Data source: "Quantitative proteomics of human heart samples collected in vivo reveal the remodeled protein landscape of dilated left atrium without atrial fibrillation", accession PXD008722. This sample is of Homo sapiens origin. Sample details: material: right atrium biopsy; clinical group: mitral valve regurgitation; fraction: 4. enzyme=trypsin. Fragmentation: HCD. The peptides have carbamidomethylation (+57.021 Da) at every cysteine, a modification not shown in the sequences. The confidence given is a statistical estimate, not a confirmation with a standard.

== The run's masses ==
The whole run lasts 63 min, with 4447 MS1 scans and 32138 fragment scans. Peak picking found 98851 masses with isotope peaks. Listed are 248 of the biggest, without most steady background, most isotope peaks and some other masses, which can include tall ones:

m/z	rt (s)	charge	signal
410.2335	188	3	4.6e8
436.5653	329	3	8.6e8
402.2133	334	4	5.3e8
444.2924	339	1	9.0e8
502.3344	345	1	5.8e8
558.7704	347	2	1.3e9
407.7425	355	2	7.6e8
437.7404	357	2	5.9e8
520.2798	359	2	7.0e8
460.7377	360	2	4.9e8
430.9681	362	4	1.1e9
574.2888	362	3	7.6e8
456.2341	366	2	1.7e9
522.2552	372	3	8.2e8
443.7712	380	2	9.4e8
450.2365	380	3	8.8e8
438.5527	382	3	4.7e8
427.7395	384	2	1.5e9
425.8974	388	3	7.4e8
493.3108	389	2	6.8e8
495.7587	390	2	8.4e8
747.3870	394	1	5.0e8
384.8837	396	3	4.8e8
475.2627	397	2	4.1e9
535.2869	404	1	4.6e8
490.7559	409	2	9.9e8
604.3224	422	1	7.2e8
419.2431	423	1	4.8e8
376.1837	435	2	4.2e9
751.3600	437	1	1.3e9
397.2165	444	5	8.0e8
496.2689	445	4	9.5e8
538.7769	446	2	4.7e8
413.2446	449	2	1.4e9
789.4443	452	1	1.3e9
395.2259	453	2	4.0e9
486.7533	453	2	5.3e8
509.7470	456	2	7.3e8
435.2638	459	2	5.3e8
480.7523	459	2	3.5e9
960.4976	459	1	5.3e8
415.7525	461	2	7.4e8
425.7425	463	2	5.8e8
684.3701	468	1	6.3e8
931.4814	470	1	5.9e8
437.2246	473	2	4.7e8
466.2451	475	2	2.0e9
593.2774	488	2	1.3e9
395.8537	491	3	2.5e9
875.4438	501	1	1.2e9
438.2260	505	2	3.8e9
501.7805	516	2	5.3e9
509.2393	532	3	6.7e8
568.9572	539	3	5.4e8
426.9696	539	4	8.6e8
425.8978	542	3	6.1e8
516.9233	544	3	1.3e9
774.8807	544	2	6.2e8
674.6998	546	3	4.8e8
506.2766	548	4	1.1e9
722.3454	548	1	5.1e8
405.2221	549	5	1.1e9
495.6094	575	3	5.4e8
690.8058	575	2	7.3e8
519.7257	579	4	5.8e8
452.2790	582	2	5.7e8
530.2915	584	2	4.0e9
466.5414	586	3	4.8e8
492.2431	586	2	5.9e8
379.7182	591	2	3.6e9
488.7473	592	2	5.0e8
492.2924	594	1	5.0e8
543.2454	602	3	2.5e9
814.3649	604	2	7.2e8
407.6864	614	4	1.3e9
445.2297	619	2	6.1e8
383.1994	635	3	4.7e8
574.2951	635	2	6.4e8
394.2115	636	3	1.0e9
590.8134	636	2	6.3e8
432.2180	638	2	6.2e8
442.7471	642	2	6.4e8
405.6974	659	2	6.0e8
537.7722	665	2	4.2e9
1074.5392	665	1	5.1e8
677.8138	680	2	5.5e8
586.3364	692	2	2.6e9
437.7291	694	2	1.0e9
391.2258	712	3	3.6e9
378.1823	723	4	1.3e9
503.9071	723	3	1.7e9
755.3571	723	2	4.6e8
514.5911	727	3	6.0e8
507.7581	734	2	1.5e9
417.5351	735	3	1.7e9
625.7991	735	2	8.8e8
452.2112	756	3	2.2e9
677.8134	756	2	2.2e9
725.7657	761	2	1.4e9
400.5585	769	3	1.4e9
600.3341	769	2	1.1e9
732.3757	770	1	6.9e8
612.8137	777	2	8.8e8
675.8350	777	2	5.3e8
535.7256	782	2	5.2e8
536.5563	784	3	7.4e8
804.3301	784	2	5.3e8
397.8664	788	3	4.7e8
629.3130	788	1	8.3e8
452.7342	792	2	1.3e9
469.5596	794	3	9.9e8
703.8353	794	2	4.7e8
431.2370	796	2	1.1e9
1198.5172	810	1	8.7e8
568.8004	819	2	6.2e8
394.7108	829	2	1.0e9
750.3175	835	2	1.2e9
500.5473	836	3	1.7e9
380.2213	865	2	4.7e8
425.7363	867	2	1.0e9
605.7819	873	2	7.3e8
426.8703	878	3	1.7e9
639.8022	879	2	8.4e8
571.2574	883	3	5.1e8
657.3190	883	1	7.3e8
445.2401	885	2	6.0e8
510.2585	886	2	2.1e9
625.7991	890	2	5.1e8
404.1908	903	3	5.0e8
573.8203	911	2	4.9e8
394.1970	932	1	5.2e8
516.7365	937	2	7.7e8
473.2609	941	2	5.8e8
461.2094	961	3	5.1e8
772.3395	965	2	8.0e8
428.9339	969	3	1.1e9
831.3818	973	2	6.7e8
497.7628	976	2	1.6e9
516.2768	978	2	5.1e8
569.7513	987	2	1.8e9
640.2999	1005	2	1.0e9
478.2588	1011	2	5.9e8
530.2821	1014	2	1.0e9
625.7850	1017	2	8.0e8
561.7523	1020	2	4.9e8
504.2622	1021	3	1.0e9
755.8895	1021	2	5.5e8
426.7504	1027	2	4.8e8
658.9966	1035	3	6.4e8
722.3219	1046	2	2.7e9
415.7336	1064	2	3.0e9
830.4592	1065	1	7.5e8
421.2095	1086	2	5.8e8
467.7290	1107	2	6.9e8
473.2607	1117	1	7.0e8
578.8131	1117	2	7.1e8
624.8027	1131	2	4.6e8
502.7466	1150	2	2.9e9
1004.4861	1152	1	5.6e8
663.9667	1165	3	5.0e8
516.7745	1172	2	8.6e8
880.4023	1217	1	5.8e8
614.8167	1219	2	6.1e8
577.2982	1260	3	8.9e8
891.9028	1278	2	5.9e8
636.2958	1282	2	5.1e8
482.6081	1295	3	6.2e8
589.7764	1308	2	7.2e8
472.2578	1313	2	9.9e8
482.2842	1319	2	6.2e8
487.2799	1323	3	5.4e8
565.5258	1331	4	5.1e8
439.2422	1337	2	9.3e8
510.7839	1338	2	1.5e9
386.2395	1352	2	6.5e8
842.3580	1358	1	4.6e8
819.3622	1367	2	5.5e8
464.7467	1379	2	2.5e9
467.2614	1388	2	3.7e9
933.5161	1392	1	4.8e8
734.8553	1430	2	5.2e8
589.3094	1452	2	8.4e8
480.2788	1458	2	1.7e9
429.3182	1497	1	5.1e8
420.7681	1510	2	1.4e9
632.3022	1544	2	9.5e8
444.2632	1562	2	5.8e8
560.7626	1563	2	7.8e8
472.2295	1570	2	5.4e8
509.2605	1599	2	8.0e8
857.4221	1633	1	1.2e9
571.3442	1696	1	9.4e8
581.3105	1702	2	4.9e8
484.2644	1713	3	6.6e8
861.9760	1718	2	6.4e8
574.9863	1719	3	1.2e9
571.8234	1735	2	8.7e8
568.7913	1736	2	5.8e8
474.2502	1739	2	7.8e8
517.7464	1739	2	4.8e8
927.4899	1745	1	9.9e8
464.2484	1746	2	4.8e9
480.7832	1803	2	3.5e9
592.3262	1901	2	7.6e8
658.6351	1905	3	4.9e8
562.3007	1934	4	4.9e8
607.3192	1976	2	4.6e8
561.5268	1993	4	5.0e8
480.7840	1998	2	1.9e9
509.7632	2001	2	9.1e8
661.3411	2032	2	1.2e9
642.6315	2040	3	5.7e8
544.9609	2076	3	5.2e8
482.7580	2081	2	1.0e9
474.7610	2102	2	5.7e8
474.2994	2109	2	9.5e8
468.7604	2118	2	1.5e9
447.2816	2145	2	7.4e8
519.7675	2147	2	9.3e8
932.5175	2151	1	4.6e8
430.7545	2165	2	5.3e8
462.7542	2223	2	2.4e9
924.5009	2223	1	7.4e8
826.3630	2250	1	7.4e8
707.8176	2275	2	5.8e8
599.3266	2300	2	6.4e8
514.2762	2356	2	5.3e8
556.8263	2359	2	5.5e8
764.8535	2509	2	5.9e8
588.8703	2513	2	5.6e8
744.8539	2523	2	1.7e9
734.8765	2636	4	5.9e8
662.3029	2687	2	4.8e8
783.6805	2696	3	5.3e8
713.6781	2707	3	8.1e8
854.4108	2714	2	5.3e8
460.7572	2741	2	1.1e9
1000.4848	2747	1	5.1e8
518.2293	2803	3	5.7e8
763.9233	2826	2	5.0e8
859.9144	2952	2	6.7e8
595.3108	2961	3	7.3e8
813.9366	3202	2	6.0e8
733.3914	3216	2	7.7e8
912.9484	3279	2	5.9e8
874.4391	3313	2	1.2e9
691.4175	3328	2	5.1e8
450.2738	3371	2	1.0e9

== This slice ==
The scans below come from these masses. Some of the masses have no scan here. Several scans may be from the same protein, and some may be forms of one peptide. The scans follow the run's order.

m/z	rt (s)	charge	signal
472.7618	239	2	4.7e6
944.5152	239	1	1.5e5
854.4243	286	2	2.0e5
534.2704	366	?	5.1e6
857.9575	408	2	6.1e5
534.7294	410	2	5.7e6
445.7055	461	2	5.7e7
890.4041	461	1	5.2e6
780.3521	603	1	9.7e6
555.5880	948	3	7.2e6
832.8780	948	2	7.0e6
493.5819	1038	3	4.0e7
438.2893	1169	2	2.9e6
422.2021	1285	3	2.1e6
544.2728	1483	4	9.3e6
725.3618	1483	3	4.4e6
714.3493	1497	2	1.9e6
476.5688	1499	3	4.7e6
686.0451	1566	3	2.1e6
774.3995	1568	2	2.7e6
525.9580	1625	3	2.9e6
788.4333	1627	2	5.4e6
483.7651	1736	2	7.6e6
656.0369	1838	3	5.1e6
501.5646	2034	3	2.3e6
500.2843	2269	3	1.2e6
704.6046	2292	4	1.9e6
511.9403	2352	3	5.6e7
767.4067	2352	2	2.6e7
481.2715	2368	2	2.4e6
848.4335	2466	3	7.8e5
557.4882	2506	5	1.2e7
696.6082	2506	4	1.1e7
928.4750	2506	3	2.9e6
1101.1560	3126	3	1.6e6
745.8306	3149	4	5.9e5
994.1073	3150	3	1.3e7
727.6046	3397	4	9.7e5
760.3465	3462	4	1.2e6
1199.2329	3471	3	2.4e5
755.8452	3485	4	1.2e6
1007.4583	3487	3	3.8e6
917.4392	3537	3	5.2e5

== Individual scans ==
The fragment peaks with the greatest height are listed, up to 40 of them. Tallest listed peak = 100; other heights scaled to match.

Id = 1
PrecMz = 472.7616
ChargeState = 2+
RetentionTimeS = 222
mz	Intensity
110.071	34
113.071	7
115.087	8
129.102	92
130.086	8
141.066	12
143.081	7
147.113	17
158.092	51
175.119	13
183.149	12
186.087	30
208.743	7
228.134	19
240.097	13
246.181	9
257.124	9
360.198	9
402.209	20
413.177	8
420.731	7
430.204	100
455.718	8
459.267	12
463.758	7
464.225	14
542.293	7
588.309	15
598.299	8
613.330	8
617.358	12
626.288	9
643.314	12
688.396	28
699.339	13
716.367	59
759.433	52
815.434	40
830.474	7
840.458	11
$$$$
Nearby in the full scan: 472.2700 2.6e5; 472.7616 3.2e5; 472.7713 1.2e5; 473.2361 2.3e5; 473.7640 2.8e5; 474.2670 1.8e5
Annotation: y1 147.11, y5 617.36, y6 688.40, y7 759.43, y8 830.47, b2 186.09, b3 257.12, y1-18 129.10, y1-17 130.09, b3-17 240.10, a2 158.09, parent-18(2+) 463.76
Leading candidate: NAAANDKLK, probability 0.99

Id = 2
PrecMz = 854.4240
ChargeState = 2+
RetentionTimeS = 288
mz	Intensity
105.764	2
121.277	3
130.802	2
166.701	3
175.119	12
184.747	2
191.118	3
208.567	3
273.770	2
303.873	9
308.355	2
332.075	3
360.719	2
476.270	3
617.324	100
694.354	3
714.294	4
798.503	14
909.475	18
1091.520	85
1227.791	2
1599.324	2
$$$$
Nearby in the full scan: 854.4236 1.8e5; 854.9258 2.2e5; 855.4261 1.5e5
Annotation: no ion series assigned
Leading candidate: no reliable match

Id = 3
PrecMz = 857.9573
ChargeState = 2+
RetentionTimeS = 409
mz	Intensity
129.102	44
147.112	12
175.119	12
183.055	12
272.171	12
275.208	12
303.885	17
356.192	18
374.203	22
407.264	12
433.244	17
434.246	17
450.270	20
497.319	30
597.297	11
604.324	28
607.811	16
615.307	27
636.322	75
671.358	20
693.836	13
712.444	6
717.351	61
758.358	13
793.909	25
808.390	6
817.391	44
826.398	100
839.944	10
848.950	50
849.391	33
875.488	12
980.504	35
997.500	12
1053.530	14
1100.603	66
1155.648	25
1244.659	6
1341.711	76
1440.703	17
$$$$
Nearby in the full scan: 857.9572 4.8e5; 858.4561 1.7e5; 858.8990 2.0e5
Annotation: y1 147.11, y2 275.21, y9 875.49, y12 1100.60, y14 1244.66, y15 1341.71, y15(2+) 671.36, y18(2+) 793.91, b4 374.20, b7 615.31, b13 1053.53, b17 1440.70, y1-18 129.10, b4-18 356.19, b7-18 597.30, parent-18(2+) 848.95
Leading candidate: KTGSPGSPGAGGVQSTAKK, probability 0.90

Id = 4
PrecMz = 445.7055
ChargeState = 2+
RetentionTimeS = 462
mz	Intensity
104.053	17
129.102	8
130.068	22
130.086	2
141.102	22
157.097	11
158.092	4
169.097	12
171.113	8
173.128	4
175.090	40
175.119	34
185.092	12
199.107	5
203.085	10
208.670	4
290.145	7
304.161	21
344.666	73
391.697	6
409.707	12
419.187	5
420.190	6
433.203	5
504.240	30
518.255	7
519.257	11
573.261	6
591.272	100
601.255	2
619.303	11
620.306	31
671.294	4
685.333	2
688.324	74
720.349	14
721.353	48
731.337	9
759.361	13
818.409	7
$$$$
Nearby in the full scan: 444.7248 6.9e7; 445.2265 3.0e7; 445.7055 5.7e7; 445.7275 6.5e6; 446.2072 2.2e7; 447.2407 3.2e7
Annotation: y1 175.12, y2 304.16, y3 433.20, y4 504.24, y5 591.27, y6 688.32, y6(2+) 344.67, y7 759.36, b2 203.09, y1-17 158.09, y5-18 573.26, y6-17 671.29, a2 175.09, int. AP-28 141.10, int. PS-28 157.10, int. AP 169.10, int. PS 185.09, imm. M 104.05
Leading candidate: MAPSAEER, probability 0.99

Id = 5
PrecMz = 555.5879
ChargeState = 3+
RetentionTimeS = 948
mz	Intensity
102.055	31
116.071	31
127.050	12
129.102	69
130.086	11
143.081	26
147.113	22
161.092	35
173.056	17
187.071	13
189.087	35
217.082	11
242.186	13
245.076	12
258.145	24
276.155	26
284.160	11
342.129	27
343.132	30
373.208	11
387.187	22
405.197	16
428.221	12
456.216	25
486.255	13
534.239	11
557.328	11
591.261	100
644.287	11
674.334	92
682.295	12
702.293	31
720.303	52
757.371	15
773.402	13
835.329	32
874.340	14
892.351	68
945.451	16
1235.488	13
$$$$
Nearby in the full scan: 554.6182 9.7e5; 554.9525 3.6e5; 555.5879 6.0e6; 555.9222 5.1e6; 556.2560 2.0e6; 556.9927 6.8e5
Annotation: y1 147.11, y2 276.16, y3 405.20, y4 534.24, y5 591.26, y6 720.30, y7 835.33, y8 892.35, y11 1235.49, y12(2+) 682.30, b2 189.09, b6 674.33, b7 773.40, b9 945.45, y1-18 129.10, y1-17 130.09, y2-18 258.15, y3-18 387.19, y6-18 702.29, y8-18 874.34, b3-18 284.16, a2 161.09, int. GD 173.06, int. EG 187.07, int. ED-28 217.08, int. LK 242.19, int. ED 245.08, int. LKED 486.26, imm. E 102.06
Leading candidate: STLKEDVGDEGEEEK, probability 0.99

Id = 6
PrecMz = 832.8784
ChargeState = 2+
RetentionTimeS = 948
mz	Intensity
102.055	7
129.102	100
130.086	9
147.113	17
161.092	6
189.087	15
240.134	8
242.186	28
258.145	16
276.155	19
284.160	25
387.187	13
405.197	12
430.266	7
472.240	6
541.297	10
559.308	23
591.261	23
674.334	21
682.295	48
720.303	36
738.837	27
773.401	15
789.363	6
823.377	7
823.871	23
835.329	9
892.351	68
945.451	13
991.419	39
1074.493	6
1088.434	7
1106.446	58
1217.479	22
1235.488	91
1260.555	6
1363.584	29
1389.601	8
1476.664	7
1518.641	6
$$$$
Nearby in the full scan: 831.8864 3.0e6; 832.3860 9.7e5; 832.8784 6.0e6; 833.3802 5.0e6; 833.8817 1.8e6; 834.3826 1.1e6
Same neutral mass as scan 5, at another charge and at about the same time. Recurring here: that scan's y2, y3, y5, y6, y7, y8, y11 and y12(2+).
Annotation: y1 147.11, y2 276.16, y3 405.20, y5 591.26, y6 720.30, y7 835.33, y8 892.35, y9 991.42, y10 1106.45, y11 1235.49, y12 1363.58, y12(2+) 682.30, y13 1476.66, y13(2+) 738.84, y14(2+) 789.36, b2 189.09, b4 430.27, b5 559.31, b6 674.33, b7 773.40, b9 945.45, b10 1074.49, b12 1260.56, b13 1389.60, b14 1518.64, y1-18 129.10, y1-17 130.09, y2-18 258.15, y3-18 387.19, y10-18 1088.43, y11-18 1217.48, b3-18 284.16, b5-18 541.30, a2 161.09, parent-18(2+) 823.87, int. LK 242.19, int. KEDV 472.24, imm. E 102.06
Leading candidate: STLKEDVGDEGEEEK, probability 0.99

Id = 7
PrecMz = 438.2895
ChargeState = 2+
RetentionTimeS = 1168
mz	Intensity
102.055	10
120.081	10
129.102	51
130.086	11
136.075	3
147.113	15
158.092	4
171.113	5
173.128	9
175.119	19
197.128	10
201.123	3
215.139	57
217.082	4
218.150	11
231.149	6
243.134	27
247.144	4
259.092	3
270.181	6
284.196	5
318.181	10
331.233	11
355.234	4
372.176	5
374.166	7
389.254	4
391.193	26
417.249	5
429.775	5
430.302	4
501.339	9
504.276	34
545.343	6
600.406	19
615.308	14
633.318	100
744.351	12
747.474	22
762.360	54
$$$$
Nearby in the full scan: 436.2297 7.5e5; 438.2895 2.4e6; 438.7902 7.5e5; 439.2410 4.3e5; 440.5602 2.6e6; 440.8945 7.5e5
Annotation: y1 147.11, y2 218.15, y3 331.23, y4 430.30, y5 501.34, y6 600.41, y7 747.47, b5 545.34, y1-18 129.10, y1-17 130.09, y2-17 201.12, parent-17(2+) 429.78, int. VAV 270.18, int. AVL 284.20, int. FVA 318.18, int. AVLA 355.23, int. FVAV 417.25, imm. F 120.08
Leading candidate: KFVAVLAK, probability 0.99

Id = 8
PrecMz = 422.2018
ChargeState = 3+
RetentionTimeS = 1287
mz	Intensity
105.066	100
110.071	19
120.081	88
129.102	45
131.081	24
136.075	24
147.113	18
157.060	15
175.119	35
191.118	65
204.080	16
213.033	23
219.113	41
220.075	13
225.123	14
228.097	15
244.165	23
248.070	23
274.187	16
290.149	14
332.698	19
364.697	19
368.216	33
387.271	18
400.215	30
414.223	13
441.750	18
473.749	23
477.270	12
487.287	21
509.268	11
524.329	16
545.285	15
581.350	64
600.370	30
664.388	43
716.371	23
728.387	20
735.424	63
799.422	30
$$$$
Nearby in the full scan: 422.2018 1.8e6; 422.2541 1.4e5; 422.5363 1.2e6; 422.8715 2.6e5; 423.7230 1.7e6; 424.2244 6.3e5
Annotation: y1 175.12, y2 274.19, y3 387.27, y4 524.33, y5 581.35, y6 728.39, y6(2+) 364.70, y7 799.42, y7(2+) 400.22, y8(2+) 473.75, y9(2+) 509.27, b2 248.07, y6-64 664.39, y6-64(2+) 332.70, y7-64 735.42, y7-64(2+) 368.22, y8-64(2+) 441.75, y9-64(2+) 477.27, a2 220.08, int. AFA 290.15, imm. H 110.07, imm. F 120.08
Leading candidate: SCAFAM[Oxidation]GHLVR, probability 0.99

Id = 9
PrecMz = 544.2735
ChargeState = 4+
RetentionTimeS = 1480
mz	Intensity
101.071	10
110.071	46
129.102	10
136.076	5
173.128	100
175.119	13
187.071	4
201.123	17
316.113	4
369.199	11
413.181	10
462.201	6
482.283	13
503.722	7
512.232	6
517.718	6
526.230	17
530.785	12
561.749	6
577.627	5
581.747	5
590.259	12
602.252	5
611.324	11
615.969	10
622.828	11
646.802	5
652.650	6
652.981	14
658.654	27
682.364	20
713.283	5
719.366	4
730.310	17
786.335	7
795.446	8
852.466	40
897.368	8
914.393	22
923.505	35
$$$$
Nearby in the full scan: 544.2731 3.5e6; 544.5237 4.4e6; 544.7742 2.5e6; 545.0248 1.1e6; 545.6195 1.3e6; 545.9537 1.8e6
Annotation: y1 175.12, y3 369.20, y4 482.28, y5 611.32, y6 682.36, y7 795.45, y8 852.47, y9 923.51, y10(2+) 530.79, y12(2+) 622.83, y17(3+) 577.63, y18(3+) 615.97, y19(3+) 658.65, b2 201.12, a2 173.13, int. DA 187.07, imm. Q 101.07, imm. H 110.07
Leading candidate: SLQDASRGDP[Oxidation]AHAGLAELGHR, probability 0.70

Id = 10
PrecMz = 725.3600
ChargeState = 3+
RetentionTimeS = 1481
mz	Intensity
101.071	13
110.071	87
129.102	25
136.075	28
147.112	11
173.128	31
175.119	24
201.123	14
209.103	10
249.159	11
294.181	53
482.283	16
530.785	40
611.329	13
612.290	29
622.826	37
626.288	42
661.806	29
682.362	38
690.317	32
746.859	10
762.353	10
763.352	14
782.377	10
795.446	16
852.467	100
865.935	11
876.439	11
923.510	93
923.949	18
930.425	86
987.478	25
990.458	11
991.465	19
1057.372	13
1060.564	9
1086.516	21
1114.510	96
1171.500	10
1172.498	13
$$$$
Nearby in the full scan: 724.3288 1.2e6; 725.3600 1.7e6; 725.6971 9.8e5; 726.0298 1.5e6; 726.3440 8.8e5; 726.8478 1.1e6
Annotation: y1 175.12, y4 482.28, y5 611.33, y6 682.36, y7 795.45, y8 852.47, y9 923.51, y10 1060.56, y10(2+) 530.79, y12(2+) 622.83, y17(2+) 865.94, y19(2+) 987.48, b2 201.12, b9 930.43, b11 1114.51, b12(2+) 626.29, b13(2+) 661.81, b14(2+) 690.32, b15(2+) 746.86, b16(2+) 782.38, a2 173.13, a11 1086.52, int. AH 209.10, imm. Q 101.07, imm. H 110.07
Leading candidate: SLQDASRGDP[Oxidation]AHAGLAELGHR, probability 0.75

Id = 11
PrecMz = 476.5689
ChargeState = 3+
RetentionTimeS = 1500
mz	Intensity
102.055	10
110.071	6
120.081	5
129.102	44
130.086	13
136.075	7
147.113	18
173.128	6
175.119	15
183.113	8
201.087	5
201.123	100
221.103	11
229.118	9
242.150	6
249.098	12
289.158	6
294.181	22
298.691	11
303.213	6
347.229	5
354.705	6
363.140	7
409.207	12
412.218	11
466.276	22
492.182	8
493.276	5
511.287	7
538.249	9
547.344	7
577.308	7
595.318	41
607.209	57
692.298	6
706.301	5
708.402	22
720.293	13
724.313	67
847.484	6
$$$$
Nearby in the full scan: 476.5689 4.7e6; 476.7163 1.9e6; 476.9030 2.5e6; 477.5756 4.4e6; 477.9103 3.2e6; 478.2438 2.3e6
Annotation: y1 175.12, y2 303.21, y3 466.28, y4 595.32, y5 708.40, y5(2+) 354.71, b2 249.10, b3 363.14, b4 492.18, b5 607.21, b6 720.29, y4-18 577.31, y4-18(2+) 289.16, a2 221.10, a6 692.30, imm. E 102.06, imm. H 110.07, imm. Y 136.08
Leading candidate: [Gln->pyro-Glu]-QHNEDILEYKR, probability 0.99

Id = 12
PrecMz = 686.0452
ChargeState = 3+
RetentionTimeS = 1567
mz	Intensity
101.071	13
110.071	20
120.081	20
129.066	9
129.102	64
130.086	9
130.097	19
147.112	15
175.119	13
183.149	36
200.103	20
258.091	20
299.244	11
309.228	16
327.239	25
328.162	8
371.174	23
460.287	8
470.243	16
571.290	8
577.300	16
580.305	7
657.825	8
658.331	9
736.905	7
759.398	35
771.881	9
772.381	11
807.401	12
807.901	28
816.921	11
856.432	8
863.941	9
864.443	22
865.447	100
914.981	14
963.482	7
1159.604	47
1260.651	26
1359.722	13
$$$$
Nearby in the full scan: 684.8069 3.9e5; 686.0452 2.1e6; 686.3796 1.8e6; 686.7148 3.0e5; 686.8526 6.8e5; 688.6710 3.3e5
Annotation: y1 147.11, y9 963.48, y11 1159.60, y11(2+) 580.31, y12 1260.65, y13 1359.72, y14(2+) 736.91, y15(2+) 816.92, y16(2+) 865.45, y16(3+) 577.30, y17(2+) 914.98, b3 327.24, y1-18 129.10, y1-17 130.09, b3-18 309.23, a3 299.24, int. PC 258.09, int. PCL 371.17, int. VPCL 470.24, int. PCLVT 571.29
Leading candidate: KVVPCLVTPVTGRENSTAK, probability 0.99

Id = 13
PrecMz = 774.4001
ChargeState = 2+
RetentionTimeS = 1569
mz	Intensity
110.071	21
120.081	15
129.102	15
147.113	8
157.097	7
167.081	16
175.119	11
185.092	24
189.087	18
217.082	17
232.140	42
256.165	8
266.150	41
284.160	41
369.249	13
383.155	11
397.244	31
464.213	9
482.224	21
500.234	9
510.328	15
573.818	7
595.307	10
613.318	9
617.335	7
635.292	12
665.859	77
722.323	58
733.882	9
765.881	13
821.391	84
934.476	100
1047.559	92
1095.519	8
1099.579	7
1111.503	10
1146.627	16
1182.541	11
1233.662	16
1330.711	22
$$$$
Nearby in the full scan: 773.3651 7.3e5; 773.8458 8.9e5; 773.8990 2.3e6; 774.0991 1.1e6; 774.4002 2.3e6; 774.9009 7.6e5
Annotation: y1 175.12, y2 232.14, y5 635.29, y6 722.32, y7 821.39, y8 934.48, y9 1047.56, y10 1146.63, y10(2+) 573.82, y11 1233.66, y11(2+) 617.34, y12 1330.71, y12(2+) 665.86, b2 217.08, b5 500.23, b6 613.32, b4-18 383.16, b5-18 482.22, b6-18 595.31, a2 189.09, int. PS-28 157.10, int. PS-18 167.08, int. PS 185.09, int. PSV-18 266.15, int. PSV 284.16, int. PSVI 397.24, int. PSVII 510.33
Leading candidate: SEPSVIIVSCKDGR at M+1, probability 0.99

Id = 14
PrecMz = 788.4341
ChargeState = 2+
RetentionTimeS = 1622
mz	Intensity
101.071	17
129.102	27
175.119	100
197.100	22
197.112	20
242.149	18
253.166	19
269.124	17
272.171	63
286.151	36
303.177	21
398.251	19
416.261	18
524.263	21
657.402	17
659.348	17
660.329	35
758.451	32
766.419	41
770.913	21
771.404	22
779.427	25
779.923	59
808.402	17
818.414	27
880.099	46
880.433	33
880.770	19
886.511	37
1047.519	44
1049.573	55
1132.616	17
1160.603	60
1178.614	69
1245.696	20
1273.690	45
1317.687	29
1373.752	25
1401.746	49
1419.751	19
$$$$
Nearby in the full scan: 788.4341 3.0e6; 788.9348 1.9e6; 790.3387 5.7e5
Annotation: y1 175.12, y2 303.18, y3 416.26, y5 657.40, y6 758.45, y7 886.51, y8 1049.57, y9 1178.61, b3 242.15, b4 398.25, b7 818.41, b9 1047.52, b9(2+) 524.26, b10 1160.60, b11 1273.69, b12 1401.75, y2-17 286.15, y10-17 1317.69, y10-17(2+) 659.35, a2 101.07, a10 1132.62, a11 1245.70, a12 1373.75, parent-18(2+) 779.43, parent-17(2+) 779.92
Leading candidate: GAIREYQTQLIQR, probability 0.99

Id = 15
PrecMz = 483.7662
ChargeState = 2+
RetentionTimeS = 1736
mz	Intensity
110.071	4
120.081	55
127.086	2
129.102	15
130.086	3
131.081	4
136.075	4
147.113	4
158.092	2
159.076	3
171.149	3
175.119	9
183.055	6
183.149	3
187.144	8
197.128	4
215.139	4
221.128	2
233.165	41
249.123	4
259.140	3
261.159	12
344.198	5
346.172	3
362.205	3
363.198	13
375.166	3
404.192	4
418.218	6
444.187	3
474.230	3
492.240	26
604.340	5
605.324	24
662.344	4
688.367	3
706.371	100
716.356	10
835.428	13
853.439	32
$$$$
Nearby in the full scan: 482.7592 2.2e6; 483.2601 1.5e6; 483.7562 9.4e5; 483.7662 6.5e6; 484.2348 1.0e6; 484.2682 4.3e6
Annotation: y1 175.12, y3 363.20, y4 492.24, y5 605.32, y6 706.37, y7 853.44, b2 261.16, b3 362.21, y1-17 158.09, y2-17 259.14, y3-17 346.17, y4-18 474.23, y6-18 688.37, y7-18 835.43, y7-18(2+) 418.22, b3-18 344.20, a2 233.17, int. TI-28 187.14, int. TI-18 197.13, int. TI 215.14, int. FT-28 221.13, int. FT 249.12, imm. F 120.08
Leading candidate: IFTIESTR, probability 0.99

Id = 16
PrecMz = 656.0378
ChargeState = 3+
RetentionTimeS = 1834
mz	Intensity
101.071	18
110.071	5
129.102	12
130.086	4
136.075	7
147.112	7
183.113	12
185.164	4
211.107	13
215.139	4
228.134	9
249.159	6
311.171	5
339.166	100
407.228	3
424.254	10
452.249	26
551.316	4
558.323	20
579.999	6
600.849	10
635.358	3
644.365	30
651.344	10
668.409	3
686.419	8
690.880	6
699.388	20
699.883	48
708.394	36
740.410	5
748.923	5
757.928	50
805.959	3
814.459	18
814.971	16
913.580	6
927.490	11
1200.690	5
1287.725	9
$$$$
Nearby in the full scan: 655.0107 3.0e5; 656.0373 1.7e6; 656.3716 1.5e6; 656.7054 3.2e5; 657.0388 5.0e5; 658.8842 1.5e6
Annotation: y13(2+) 635.36, y14(2+) 699.39, y15(2+) 748.92, y17(3+) 580.00, b2 228.13, y14-17(2+) 690.88, y15-17(2+) 740.41, b2-17 211.11, b3-17 339.17, b4-17 452.25, b5-17 551.32, a1 101.07, int. VVQP 424.25
Leading candidate: QVQLVQSGGGVVQPGRSLR at M+1, probability 0.60

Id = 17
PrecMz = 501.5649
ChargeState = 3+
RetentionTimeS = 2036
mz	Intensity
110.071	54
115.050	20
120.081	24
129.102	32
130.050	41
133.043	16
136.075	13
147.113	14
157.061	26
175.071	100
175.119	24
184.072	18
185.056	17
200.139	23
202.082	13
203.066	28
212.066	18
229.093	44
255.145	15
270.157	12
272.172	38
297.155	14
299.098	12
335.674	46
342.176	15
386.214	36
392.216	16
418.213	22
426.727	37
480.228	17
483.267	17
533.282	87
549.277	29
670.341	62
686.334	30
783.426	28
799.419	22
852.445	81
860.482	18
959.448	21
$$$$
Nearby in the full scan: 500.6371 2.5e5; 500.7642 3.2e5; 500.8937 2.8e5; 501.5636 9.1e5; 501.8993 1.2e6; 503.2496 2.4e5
Annotation: y1 175.12, y2 272.17, y3 386.21, y4 533.28, y5 686.33, y6 799.42, y7 959.45, y7(2+) 480.23, b2 203.07, y2-17 255.15, b2-18 185.06, b3-18 299.10, a2 175.07, int. SN-18 184.07, int. SN 202.08, int. NN 229.09, int. NNL 342.18, imm. H 110.07, imm. F 120.08, imm. C(cam) 133.04
Leading candidate: DSNNLCLH[Oxidation]FNPR, probability 0.40

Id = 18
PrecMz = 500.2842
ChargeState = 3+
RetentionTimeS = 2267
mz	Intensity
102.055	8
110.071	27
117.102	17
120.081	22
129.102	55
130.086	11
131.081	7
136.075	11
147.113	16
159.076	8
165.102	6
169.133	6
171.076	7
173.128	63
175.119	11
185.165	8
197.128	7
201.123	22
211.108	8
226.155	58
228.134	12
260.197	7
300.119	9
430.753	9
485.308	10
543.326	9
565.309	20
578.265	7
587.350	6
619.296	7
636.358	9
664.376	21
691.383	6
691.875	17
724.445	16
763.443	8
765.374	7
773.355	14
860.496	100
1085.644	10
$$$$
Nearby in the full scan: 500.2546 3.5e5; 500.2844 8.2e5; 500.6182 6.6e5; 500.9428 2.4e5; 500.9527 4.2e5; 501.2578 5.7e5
Annotation: y1 175.12, y4 565.31, y5 664.38, y6 763.44, y7 860.50, y7(2+) 430.75, y9 1085.64, y9(2+) 543.33, y11(2+) 636.36, b2 228.13, y12-18(2+) 691.38, y12-17(2+) 691.88, b2-17 211.11, imm. E 102.06
Leading candidate: VQGEPKPVVSW[Trp->Kynurenin]LR, probability 0.85

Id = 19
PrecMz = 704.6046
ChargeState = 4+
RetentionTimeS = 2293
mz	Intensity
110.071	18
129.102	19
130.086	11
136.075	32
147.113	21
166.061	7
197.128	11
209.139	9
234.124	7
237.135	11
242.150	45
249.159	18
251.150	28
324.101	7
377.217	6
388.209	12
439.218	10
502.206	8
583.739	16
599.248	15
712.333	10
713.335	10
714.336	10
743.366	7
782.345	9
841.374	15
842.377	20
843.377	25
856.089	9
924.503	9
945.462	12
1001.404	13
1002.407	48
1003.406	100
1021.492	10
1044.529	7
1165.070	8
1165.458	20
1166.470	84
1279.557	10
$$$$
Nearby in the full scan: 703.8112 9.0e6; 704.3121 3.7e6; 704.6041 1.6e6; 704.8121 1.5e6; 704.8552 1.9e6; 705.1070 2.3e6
Annotation: y1 147.11, y7 743.37, y9 945.46, y10 1044.53, y18(2+) 1021.49, y21(2+) 1165.07, b2 251.15, b3 388.21, y1-18 129.10, y1-17 130.09, imm. H 110.07
Leading candidate: LHHVSSLAW[Dioxidation]LDEHTLVTTSHDASVK, probability 0.35

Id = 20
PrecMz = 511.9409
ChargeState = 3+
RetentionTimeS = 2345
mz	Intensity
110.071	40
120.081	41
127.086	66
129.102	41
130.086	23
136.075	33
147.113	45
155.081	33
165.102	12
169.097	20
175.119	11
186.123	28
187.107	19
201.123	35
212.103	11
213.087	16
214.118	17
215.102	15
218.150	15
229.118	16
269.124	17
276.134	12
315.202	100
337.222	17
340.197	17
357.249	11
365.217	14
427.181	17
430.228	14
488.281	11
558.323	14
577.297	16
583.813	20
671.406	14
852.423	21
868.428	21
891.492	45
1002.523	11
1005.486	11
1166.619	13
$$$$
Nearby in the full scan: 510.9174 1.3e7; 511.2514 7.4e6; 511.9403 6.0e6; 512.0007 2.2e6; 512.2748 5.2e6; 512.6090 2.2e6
Annotation: y1 147.11, y2 218.15, y3 315.20, y4 430.23, y5 558.32, y6 671.41, y8 891.49, y10 1166.62, y10(2+) 583.81, b2 155.08, b3 269.12, y1-18 129.10, y1-17 130.09, y2-17 201.12, y9-17 1002.52, a2 127.09, int. PA 169.10, int. NV-28 186.12, int. PN 212.10, int. DP 213.09, int. NV 214.12, int. FQ 276.13, imm. F 120.08, imm. Y 136.08
Leading candidate: GPNVFQGYLKDPAK, probability 0.99

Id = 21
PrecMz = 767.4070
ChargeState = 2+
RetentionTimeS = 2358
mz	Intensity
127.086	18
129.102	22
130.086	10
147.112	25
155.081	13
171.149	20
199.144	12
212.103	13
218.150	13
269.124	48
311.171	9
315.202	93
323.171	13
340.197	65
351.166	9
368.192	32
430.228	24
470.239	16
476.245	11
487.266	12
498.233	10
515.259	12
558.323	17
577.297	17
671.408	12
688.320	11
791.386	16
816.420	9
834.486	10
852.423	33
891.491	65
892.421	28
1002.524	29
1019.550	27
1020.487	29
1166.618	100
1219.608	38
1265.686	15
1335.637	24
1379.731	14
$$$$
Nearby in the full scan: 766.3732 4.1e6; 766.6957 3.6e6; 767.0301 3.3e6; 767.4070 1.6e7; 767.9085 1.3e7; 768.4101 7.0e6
The same neutral mass as scan 20, in a different charge state and at about the same time. The peaks in common include scan 20's y1, y2, y3, y4, y5, y6, y8 and y10.
Annotation: y1 147.11, y2 218.15, y3 315.20, y4 430.23, y5 558.32, y6 671.41, y8 891.49, y9 1019.55, y10 1166.62, y11 1265.69, y12 1379.73, b2 155.08, b3 269.12, b4 368.19, b5 515.26, b11 1219.61, y1-18 129.10, y1-17 130.09, y9-17 1002.52, b4-17 351.17, b5-17 498.23, a2 127.09, a4 340.20, a5 487.27, int. PN 212.10, int. PNV 311.17
Leading candidate: GPNVFQGYLKDPAK, probability 0.99

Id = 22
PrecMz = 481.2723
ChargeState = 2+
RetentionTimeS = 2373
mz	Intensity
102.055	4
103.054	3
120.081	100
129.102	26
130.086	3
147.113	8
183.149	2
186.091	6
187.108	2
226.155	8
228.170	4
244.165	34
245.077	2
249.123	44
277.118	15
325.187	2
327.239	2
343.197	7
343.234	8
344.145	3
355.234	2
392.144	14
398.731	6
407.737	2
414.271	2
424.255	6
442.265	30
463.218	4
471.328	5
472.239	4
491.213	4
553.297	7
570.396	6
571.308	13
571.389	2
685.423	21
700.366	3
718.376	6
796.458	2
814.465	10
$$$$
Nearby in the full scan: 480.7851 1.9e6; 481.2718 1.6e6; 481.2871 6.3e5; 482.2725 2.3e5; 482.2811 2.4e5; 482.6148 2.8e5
Annotation: y1 147.11, y2 244.17, y3 343.23, y4 471.33, y5 570.40, y6 685.42, y7 814.47, y7(2+) 407.74, b2 277.12, b3 392.14, b4 491.21, b6 718.38, y1-18 129.10, y1-17 130.09, y2-18 226.16, y7-18 796.46, y7-18(2+) 398.73, b6-18 700.37, a2 249.12, a4 463.22, int. VK 228.17, int. ED 245.08, int. VKV 327.24, int. DVK 343.20, int. EDV 344.15, int. DVKV 442.27, int. EDVK 472.24, imm. E 102.06, imm. F 120.08
Leading candidate: FEDVKVPK, probability 0.99

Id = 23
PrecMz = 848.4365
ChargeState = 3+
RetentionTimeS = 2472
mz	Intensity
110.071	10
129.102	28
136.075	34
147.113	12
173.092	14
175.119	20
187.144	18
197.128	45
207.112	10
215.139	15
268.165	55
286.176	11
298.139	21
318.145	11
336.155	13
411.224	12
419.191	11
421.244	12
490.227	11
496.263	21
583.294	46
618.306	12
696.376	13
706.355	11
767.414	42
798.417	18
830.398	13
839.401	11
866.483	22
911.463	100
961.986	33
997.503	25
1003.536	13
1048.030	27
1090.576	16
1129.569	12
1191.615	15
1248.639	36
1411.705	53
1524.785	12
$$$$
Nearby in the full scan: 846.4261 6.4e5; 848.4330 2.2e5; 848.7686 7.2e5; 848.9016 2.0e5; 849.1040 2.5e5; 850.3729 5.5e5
Annotation: y1 175.12, y4 496.26, y5 583.29, y6 696.38, y7 767.41, y8 866.48, y9 1003.54, y10 1090.58, y11 1191.62, y12 1248.64, y13 1411.71, y13(2+) 706.36, y14 1524.79, y15(2+) 798.42, y17(2+) 911.46, y18(2+) 961.99, y19(2+) 997.50, y20(2+) 1048.03, y21(2+) 1129.57, b2 215.14, b3 286.18, b16(2+) 839.40, b2-18 197.13, b3-18 268.17, b16-18(2+) 830.40, a2 187.14, int. TA 173.09, int. PEA 298.14, int. TAY-18 318.15, int. TAY 336.16, int. PEAI 411.22, imm. H 110.07, imm. Y 136.08
Leading candidate: LTAYTATPEAIYGTSHVAISPSHR, probability 0.99

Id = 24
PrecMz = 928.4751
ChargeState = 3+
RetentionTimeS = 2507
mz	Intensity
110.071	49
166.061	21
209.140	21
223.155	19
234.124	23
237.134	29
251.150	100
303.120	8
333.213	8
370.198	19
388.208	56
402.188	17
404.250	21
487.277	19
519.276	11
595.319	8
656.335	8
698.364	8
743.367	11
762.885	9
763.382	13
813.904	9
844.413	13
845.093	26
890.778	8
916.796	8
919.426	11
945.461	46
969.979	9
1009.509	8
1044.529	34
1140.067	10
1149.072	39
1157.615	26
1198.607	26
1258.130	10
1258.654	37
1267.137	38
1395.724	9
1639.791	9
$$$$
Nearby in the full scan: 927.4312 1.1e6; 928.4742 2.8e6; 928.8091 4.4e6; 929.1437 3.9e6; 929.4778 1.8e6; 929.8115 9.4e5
Annotation: y3 333.21, y4 404.25, y5 519.28, y6 656.34, y7 743.37, y8 844.41, y9 945.46, y10 1044.53, y11 1157.62, y12 1258.65, y13 1395.72, y13(2+) 698.36, y14(2+) 762.89, y15 1639.79, y17(2+) 969.98, y21(2+) 1149.07, y22(2+) 1198.61, y23(2+) 1267.14, y23(3+) 845.09, y24(3+) 890.78, b2 251.15, b3 388.21, b4 487.28, b13(2+) 763.38, b14(2+) 813.90, y21-18(2+) 1140.07, y23-18(2+) 1258.13, b3-18 370.20, a2 223.16, int. HV-28 209.14, int. HV 237.13, imm. H 110.07
Leading candidate: LHHVSSLAWLDEHTLVTTSHDASVK, probability 0.99

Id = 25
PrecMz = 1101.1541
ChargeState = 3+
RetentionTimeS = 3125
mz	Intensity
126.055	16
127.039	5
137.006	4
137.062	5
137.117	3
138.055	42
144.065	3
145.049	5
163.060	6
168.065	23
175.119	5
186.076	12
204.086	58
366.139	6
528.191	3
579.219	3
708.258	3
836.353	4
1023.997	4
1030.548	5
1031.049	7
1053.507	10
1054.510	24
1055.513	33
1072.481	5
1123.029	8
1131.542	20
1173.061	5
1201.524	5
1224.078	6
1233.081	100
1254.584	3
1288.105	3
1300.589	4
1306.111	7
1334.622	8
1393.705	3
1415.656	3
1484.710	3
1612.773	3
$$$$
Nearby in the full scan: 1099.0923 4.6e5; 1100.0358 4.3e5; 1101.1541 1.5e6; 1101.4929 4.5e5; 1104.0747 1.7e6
Annotation: y1 175.12, y4 579.22, y5 708.26, y6 836.35, y8 1072.48, y9 1201.52, y10 1300.59, y12 1484.71, y13 1612.77, y17(2+) 1024.00, y2-17(2+) 137.06, ox HexNAc fragment 138.06, ox HexNAc fragment 144.07, ox HexNAc-2H2O 168.07, ox HexNAc-H2O 186.08, ox HexNAc 204.09, ox HexHexNAc 366.14, ox Hex2HexNAc 528.19, Y0(2+) 1131.54, Y1(2+) 1233.08, Y1+Fuc(2+) 1306.11, Y2(2+) 1334.62, Y3(2+) 1415.66
Leading candidate: TN[Glycan:HexNAc2Hex3Fuc1]STFVQALVEHVKEECDR at M+1, probability 0.90

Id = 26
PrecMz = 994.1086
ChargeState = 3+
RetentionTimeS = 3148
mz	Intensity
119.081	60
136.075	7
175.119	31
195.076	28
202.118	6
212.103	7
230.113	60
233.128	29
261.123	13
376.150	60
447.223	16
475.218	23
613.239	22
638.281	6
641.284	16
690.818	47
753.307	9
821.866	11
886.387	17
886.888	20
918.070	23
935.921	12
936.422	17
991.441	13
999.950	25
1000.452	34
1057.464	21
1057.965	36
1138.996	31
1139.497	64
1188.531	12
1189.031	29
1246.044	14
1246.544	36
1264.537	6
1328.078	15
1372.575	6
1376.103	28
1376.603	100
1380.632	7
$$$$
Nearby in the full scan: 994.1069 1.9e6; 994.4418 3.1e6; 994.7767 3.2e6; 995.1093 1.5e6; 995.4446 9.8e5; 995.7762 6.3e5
Annotation: y1 175.12, y4 613.24, y11(2+) 641.28, y12 1380.63, y12(2+) 690.82, y14(2+) 821.87, y15(2+) 886.39, y16(2+) 935.92, y17(2+) 999.95, y18(2+) 1057.46, y19(2+) 1139.00, y20(2+) 1188.53, y21(2+) 1246.04, y23(2+) 1376.10, b2 230.11, y17-17(2+) 991.44, b2-18 212.10, a2 202.12, int. PYD 376.15, int. PYDV 475.22, int. PYDVY 638.28, int. PYDVYD 753.31, imm. Y 136.08, y15(2+)+i 886.89, y16(2+)+i 936.42, y17(2+)+i 1000.45, y18(2+)+i 1057.97, y19(2+)+i 1139.50, y20(2+)+i 1189.03, y21(2+)+i 1246.54
Leading candidate: TQPYDVYDQVEFDVPVGSRGDCYDR, probability 0.99

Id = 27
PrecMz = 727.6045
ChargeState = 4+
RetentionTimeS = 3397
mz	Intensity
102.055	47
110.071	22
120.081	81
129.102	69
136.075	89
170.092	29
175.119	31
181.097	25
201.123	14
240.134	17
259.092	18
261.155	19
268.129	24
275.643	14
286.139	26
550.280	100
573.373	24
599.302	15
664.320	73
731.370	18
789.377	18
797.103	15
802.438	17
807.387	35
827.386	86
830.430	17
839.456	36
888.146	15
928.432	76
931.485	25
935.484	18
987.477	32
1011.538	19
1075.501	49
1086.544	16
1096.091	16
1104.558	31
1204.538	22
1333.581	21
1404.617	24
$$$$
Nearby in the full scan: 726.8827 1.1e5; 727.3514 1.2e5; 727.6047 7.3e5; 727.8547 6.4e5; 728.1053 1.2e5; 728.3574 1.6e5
Annotation: y1 175.12, y4 550.28, y4(2+) 275.64, y5 664.32, y6 827.39, y7 928.43, y8 1075.50, y9 1204.54, y10 1333.58, y11 1404.62, b7 807.39, b10 1104.56, b2-18 240.13, b7-18 789.38, b9-18 987.48, b10-18 1086.54, a1 102.06, int. SI 201.12, int. EE 259.09, int. PST-18 268.13, int. PST 286.14, int. PSTLAE 599.30, imm. F 120.08, imm. Y 136.08
Leading candidate: EKYSIGEPTVPSTLAEEFTYNPFMR at M+1, probability 0.90

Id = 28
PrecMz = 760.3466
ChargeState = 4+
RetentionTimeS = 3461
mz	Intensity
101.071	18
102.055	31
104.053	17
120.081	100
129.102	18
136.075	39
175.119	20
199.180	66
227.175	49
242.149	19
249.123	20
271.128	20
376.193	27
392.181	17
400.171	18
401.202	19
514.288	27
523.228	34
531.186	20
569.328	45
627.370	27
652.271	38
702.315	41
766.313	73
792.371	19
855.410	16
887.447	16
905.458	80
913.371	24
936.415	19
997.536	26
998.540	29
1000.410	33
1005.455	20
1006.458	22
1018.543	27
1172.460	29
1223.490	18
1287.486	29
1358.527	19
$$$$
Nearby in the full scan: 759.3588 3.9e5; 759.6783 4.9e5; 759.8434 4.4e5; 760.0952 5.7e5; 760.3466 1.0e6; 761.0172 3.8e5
Annotation: y1 175.12, y3 376.19, y4 523.23, y5 652.27, y6 766.31, y8 1000.41, y10 1172.46, y11 1287.49, y12 1358.53, b2 227.18, b5 514.29, b6 627.37, b8 905.46, b9 1018.54, y6-64 702.32, y8-64 936.42, y11-64 1223.49, b8-18 887.45, a2 199.18, int. LQ 242.15, int. IYD 392.18, int. LASE 401.20, imm. Q 101.07, imm. E 102.06, imm. M 104.05, imm. F 120.08, imm. Y 136.08
Leading candidate: LLASEIYDILQSSNMADGDSFNEM[Oxidation]NSR at M+2, probability 0.98

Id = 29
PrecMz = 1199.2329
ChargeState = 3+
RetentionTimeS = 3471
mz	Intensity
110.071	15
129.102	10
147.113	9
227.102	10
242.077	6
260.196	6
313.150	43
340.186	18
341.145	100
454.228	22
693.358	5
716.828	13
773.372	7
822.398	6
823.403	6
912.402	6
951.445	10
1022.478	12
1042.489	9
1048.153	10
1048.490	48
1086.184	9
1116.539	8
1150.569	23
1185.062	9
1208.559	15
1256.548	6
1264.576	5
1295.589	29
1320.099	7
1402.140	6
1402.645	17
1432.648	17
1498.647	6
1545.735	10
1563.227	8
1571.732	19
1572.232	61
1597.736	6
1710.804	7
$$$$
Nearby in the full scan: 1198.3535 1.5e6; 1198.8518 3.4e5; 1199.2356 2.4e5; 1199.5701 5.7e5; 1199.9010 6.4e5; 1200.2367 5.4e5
Annotation: y1 147.11, y2 260.20, y6 693.36, y7 822.40, y8 951.45, y9 1022.48, y10 1208.56, y11 1295.59, y12 1432.65, y12(2+) 716.83, y13 1545.74, y13(2+) 773.37, y22(2+) 1264.58, y24(2+) 1402.14, y27(2+) 1571.73, b3 242.08, b4 341.15, b5 454.23, y1-18 129.10, y23-17(2+) 1320.10, y27-17(2+) 1563.23, a4 313.15, int. PE 227.10, int. LPE 340.19, imm. H 110.07, y7+i 823.40, y24(2+)+i 1402.65, y27(2+)+i 1572.23
Leading candidate: SN[Ammonia-loss]GVLPELFQCHGTADELVLHSWAEETNSMLK, probability 0.40

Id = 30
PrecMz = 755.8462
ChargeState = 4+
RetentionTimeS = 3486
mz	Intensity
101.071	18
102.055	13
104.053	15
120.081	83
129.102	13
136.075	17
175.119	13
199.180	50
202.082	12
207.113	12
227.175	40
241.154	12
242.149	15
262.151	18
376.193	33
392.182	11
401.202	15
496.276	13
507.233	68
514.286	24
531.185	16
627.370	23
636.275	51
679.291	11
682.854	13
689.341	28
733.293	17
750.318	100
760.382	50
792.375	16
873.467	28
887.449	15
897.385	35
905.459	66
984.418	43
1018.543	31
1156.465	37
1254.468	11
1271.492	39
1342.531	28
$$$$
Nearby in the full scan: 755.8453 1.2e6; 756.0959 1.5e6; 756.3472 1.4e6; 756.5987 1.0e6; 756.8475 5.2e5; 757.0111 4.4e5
Annotation: y1 175.12, y2 262.15, y3 376.19, y4 507.23, y5 636.28, y6 750.32, y7 897.39, y8 984.42, y10 1156.47, y11 1271.49, y12 1342.53, b2 227.18, b5 514.29, b6 627.37, b8 905.46, b9 1018.54, y6-17 733.29, y11-17 1254.47, b5-18 496.28, b8-18 887.45, a2 199.18, int. SN 202.08, int. LQ 242.15, int. IYD 392.18, int. LASE 401.20, imm. Q 101.07, imm. E 102.06, imm. M 104.05, imm. F 120.08, imm. Y 136.08
Leading candidate: LLASEIYDILQSSNMADGDSFNEMNSR, probability 0.99

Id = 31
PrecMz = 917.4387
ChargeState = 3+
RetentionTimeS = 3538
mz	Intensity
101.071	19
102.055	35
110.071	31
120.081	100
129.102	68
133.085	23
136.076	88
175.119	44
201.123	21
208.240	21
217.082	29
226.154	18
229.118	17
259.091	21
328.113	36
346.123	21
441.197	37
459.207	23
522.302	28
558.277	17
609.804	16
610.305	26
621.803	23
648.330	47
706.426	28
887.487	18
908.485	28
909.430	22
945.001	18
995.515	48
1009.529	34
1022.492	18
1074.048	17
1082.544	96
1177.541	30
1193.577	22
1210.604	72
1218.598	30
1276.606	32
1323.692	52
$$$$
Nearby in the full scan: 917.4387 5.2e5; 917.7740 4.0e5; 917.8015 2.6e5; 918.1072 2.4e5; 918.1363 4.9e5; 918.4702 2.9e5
Annotation: y1 175.12, y15(2+) 887.49, y16(2+) 945.00, y17(2+) 1009.53, y18(2+) 1074.05, b2 217.08, b3 346.12, b3-18 328.11, imm. Q 101.07, imm. E 102.06, imm. Y 136.08
Leading candidate: SEEEEEEDEDVDLAQVLAYLLRR, probability 0.90

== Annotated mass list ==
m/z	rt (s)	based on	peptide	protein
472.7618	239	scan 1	NAAANDKLK	DYNC1H1
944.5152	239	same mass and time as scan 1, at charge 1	NAAANDKLK	DYNC1H1
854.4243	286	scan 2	unlabelled	-
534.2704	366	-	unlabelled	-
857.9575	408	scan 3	KTGSPGSPGAGGVQSTAKK	DYNC1LI2
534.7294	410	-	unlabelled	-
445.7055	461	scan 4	MAPSAEER	ACOT9
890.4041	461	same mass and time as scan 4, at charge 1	MAPSAEER	ACOT9
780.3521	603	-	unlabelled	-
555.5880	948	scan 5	STLKEDVGDEGEEEK	DYNC1H1
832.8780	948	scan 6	STLKEDVGDEGEEEK	DYNC1H1
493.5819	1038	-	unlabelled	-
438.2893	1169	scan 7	KFVAVLAK	QSOX1
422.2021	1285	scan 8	SCAFAM[Oxidation]GHLVR	ECPAS
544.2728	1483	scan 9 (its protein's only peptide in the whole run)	SLQDASRGDP[Oxidation]AHAGLAELGHR (uncertain)	PBXIP1, if the peptide is right (rests on one peptide)
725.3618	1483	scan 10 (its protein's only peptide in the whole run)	SLQDASRGDP[Oxidation]AHAGLAELGHR (uncertain)	PBXIP1, if the peptide is right (rests on one peptide)
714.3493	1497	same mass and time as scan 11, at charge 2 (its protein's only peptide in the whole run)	[Gln->pyro-Glu]-QHNEDILEYKR	NDUFC1 (rests on one peptide)
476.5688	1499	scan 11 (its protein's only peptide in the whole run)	[Gln->pyro-Glu]-QHNEDILEYKR	NDUFC1 (rests on one peptide)
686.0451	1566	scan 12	KVVPCLVTPVTGRENSTAK	FLNB
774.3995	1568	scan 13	SEPSVIIVSCKDGR at M+1	SPEG
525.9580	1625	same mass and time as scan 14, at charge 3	GAIREYQTQLIQR	DYNC1H1
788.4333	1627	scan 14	GAIREYQTQLIQR	DYNC1H1
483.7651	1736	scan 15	IFTIESTR	DYNC1H1
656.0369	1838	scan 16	QVQLVQSGGGVVQPGRSLR at M+1 (uncertain)	Immunoglobulin gamma-1 heavy chain (P0DOX5), if the peptide is right
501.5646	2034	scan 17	DSNNLCLH[Oxidation]FNPR (only a guess)	LGALS1, if the peptide is right
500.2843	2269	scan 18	VQGEPKPVVSW[Trp->Kynurenin]LR	SPEG
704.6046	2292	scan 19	LHHVSSLAW[Dioxidation]LDEHTLVTTSHDASVK (only a guess)	WDR1, if the peptide is right
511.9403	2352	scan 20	GPNVFQGYLKDPAK	ACSL1
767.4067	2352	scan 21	GPNVFQGYLKDPAK	ACSL1
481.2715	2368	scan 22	FEDVKVPK	ACADM
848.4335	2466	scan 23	LTAYTATPEAIYGTSHVAISPSHR	LARS2
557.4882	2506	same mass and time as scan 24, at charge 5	LHHVSSLAWLDEHTLVTTSHDASVK	WDR1
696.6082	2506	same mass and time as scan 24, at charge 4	LHHVSSLAWLDEHTLVTTSHDASVK	WDR1
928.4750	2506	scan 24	LHHVSSLAWLDEHTLVTTSHDASVK	WDR1
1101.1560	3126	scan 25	TN[Glycan:HexNAc2Hex3Fuc1]STFVQALVEHVKEECDR at M+1	PSAP
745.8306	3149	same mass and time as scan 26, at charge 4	TQPYDVYDQVEFDVPVGSRGDCYDR	NDUFS2
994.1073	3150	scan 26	TQPYDVYDQVEFDVPVGSRGDCYDR	NDUFS2
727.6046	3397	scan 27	EKYSIGEPTVPSTLAEEFTYNPFMR at M+1	HAGH
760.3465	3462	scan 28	LLASEIYDILQSSNMADGDSFNEM[Oxidation]NSR at M+2	ARMC1
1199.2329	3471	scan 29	SN[Ammonia-loss]GVLPELFQCHGTADELVLHSWAEETNSMLK (only a guess)	LYPLAL1, if the peptide is right
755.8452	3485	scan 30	LLASEIYDILQSSNMADGDSFNEMNSR	ARMC1
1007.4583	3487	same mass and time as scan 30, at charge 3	LLASEIYDILQSSNMADGDSFNEMNSR	ARMC1
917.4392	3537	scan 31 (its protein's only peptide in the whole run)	SEEEEEEDEDVDLAQVLAYLLRR	DCAF11 (rests on one peptide)

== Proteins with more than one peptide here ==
- Scans 1, 5, 6, 14 and 15: 4 peptides of Cytoplasmic dynein 1 heavy chain 1 (DYNC1H1, Q14204). These scans cover residues 82-96, 599-611, 717-724 and 3233-3241 of its 4646 residues.
- Scans 13 and 18: 2 peptides of Striated muscle preferentially expressed protein kinase (SPEG, Q15772). These scans cover residues 892-904 and 2626-2639 of its 3267 residues.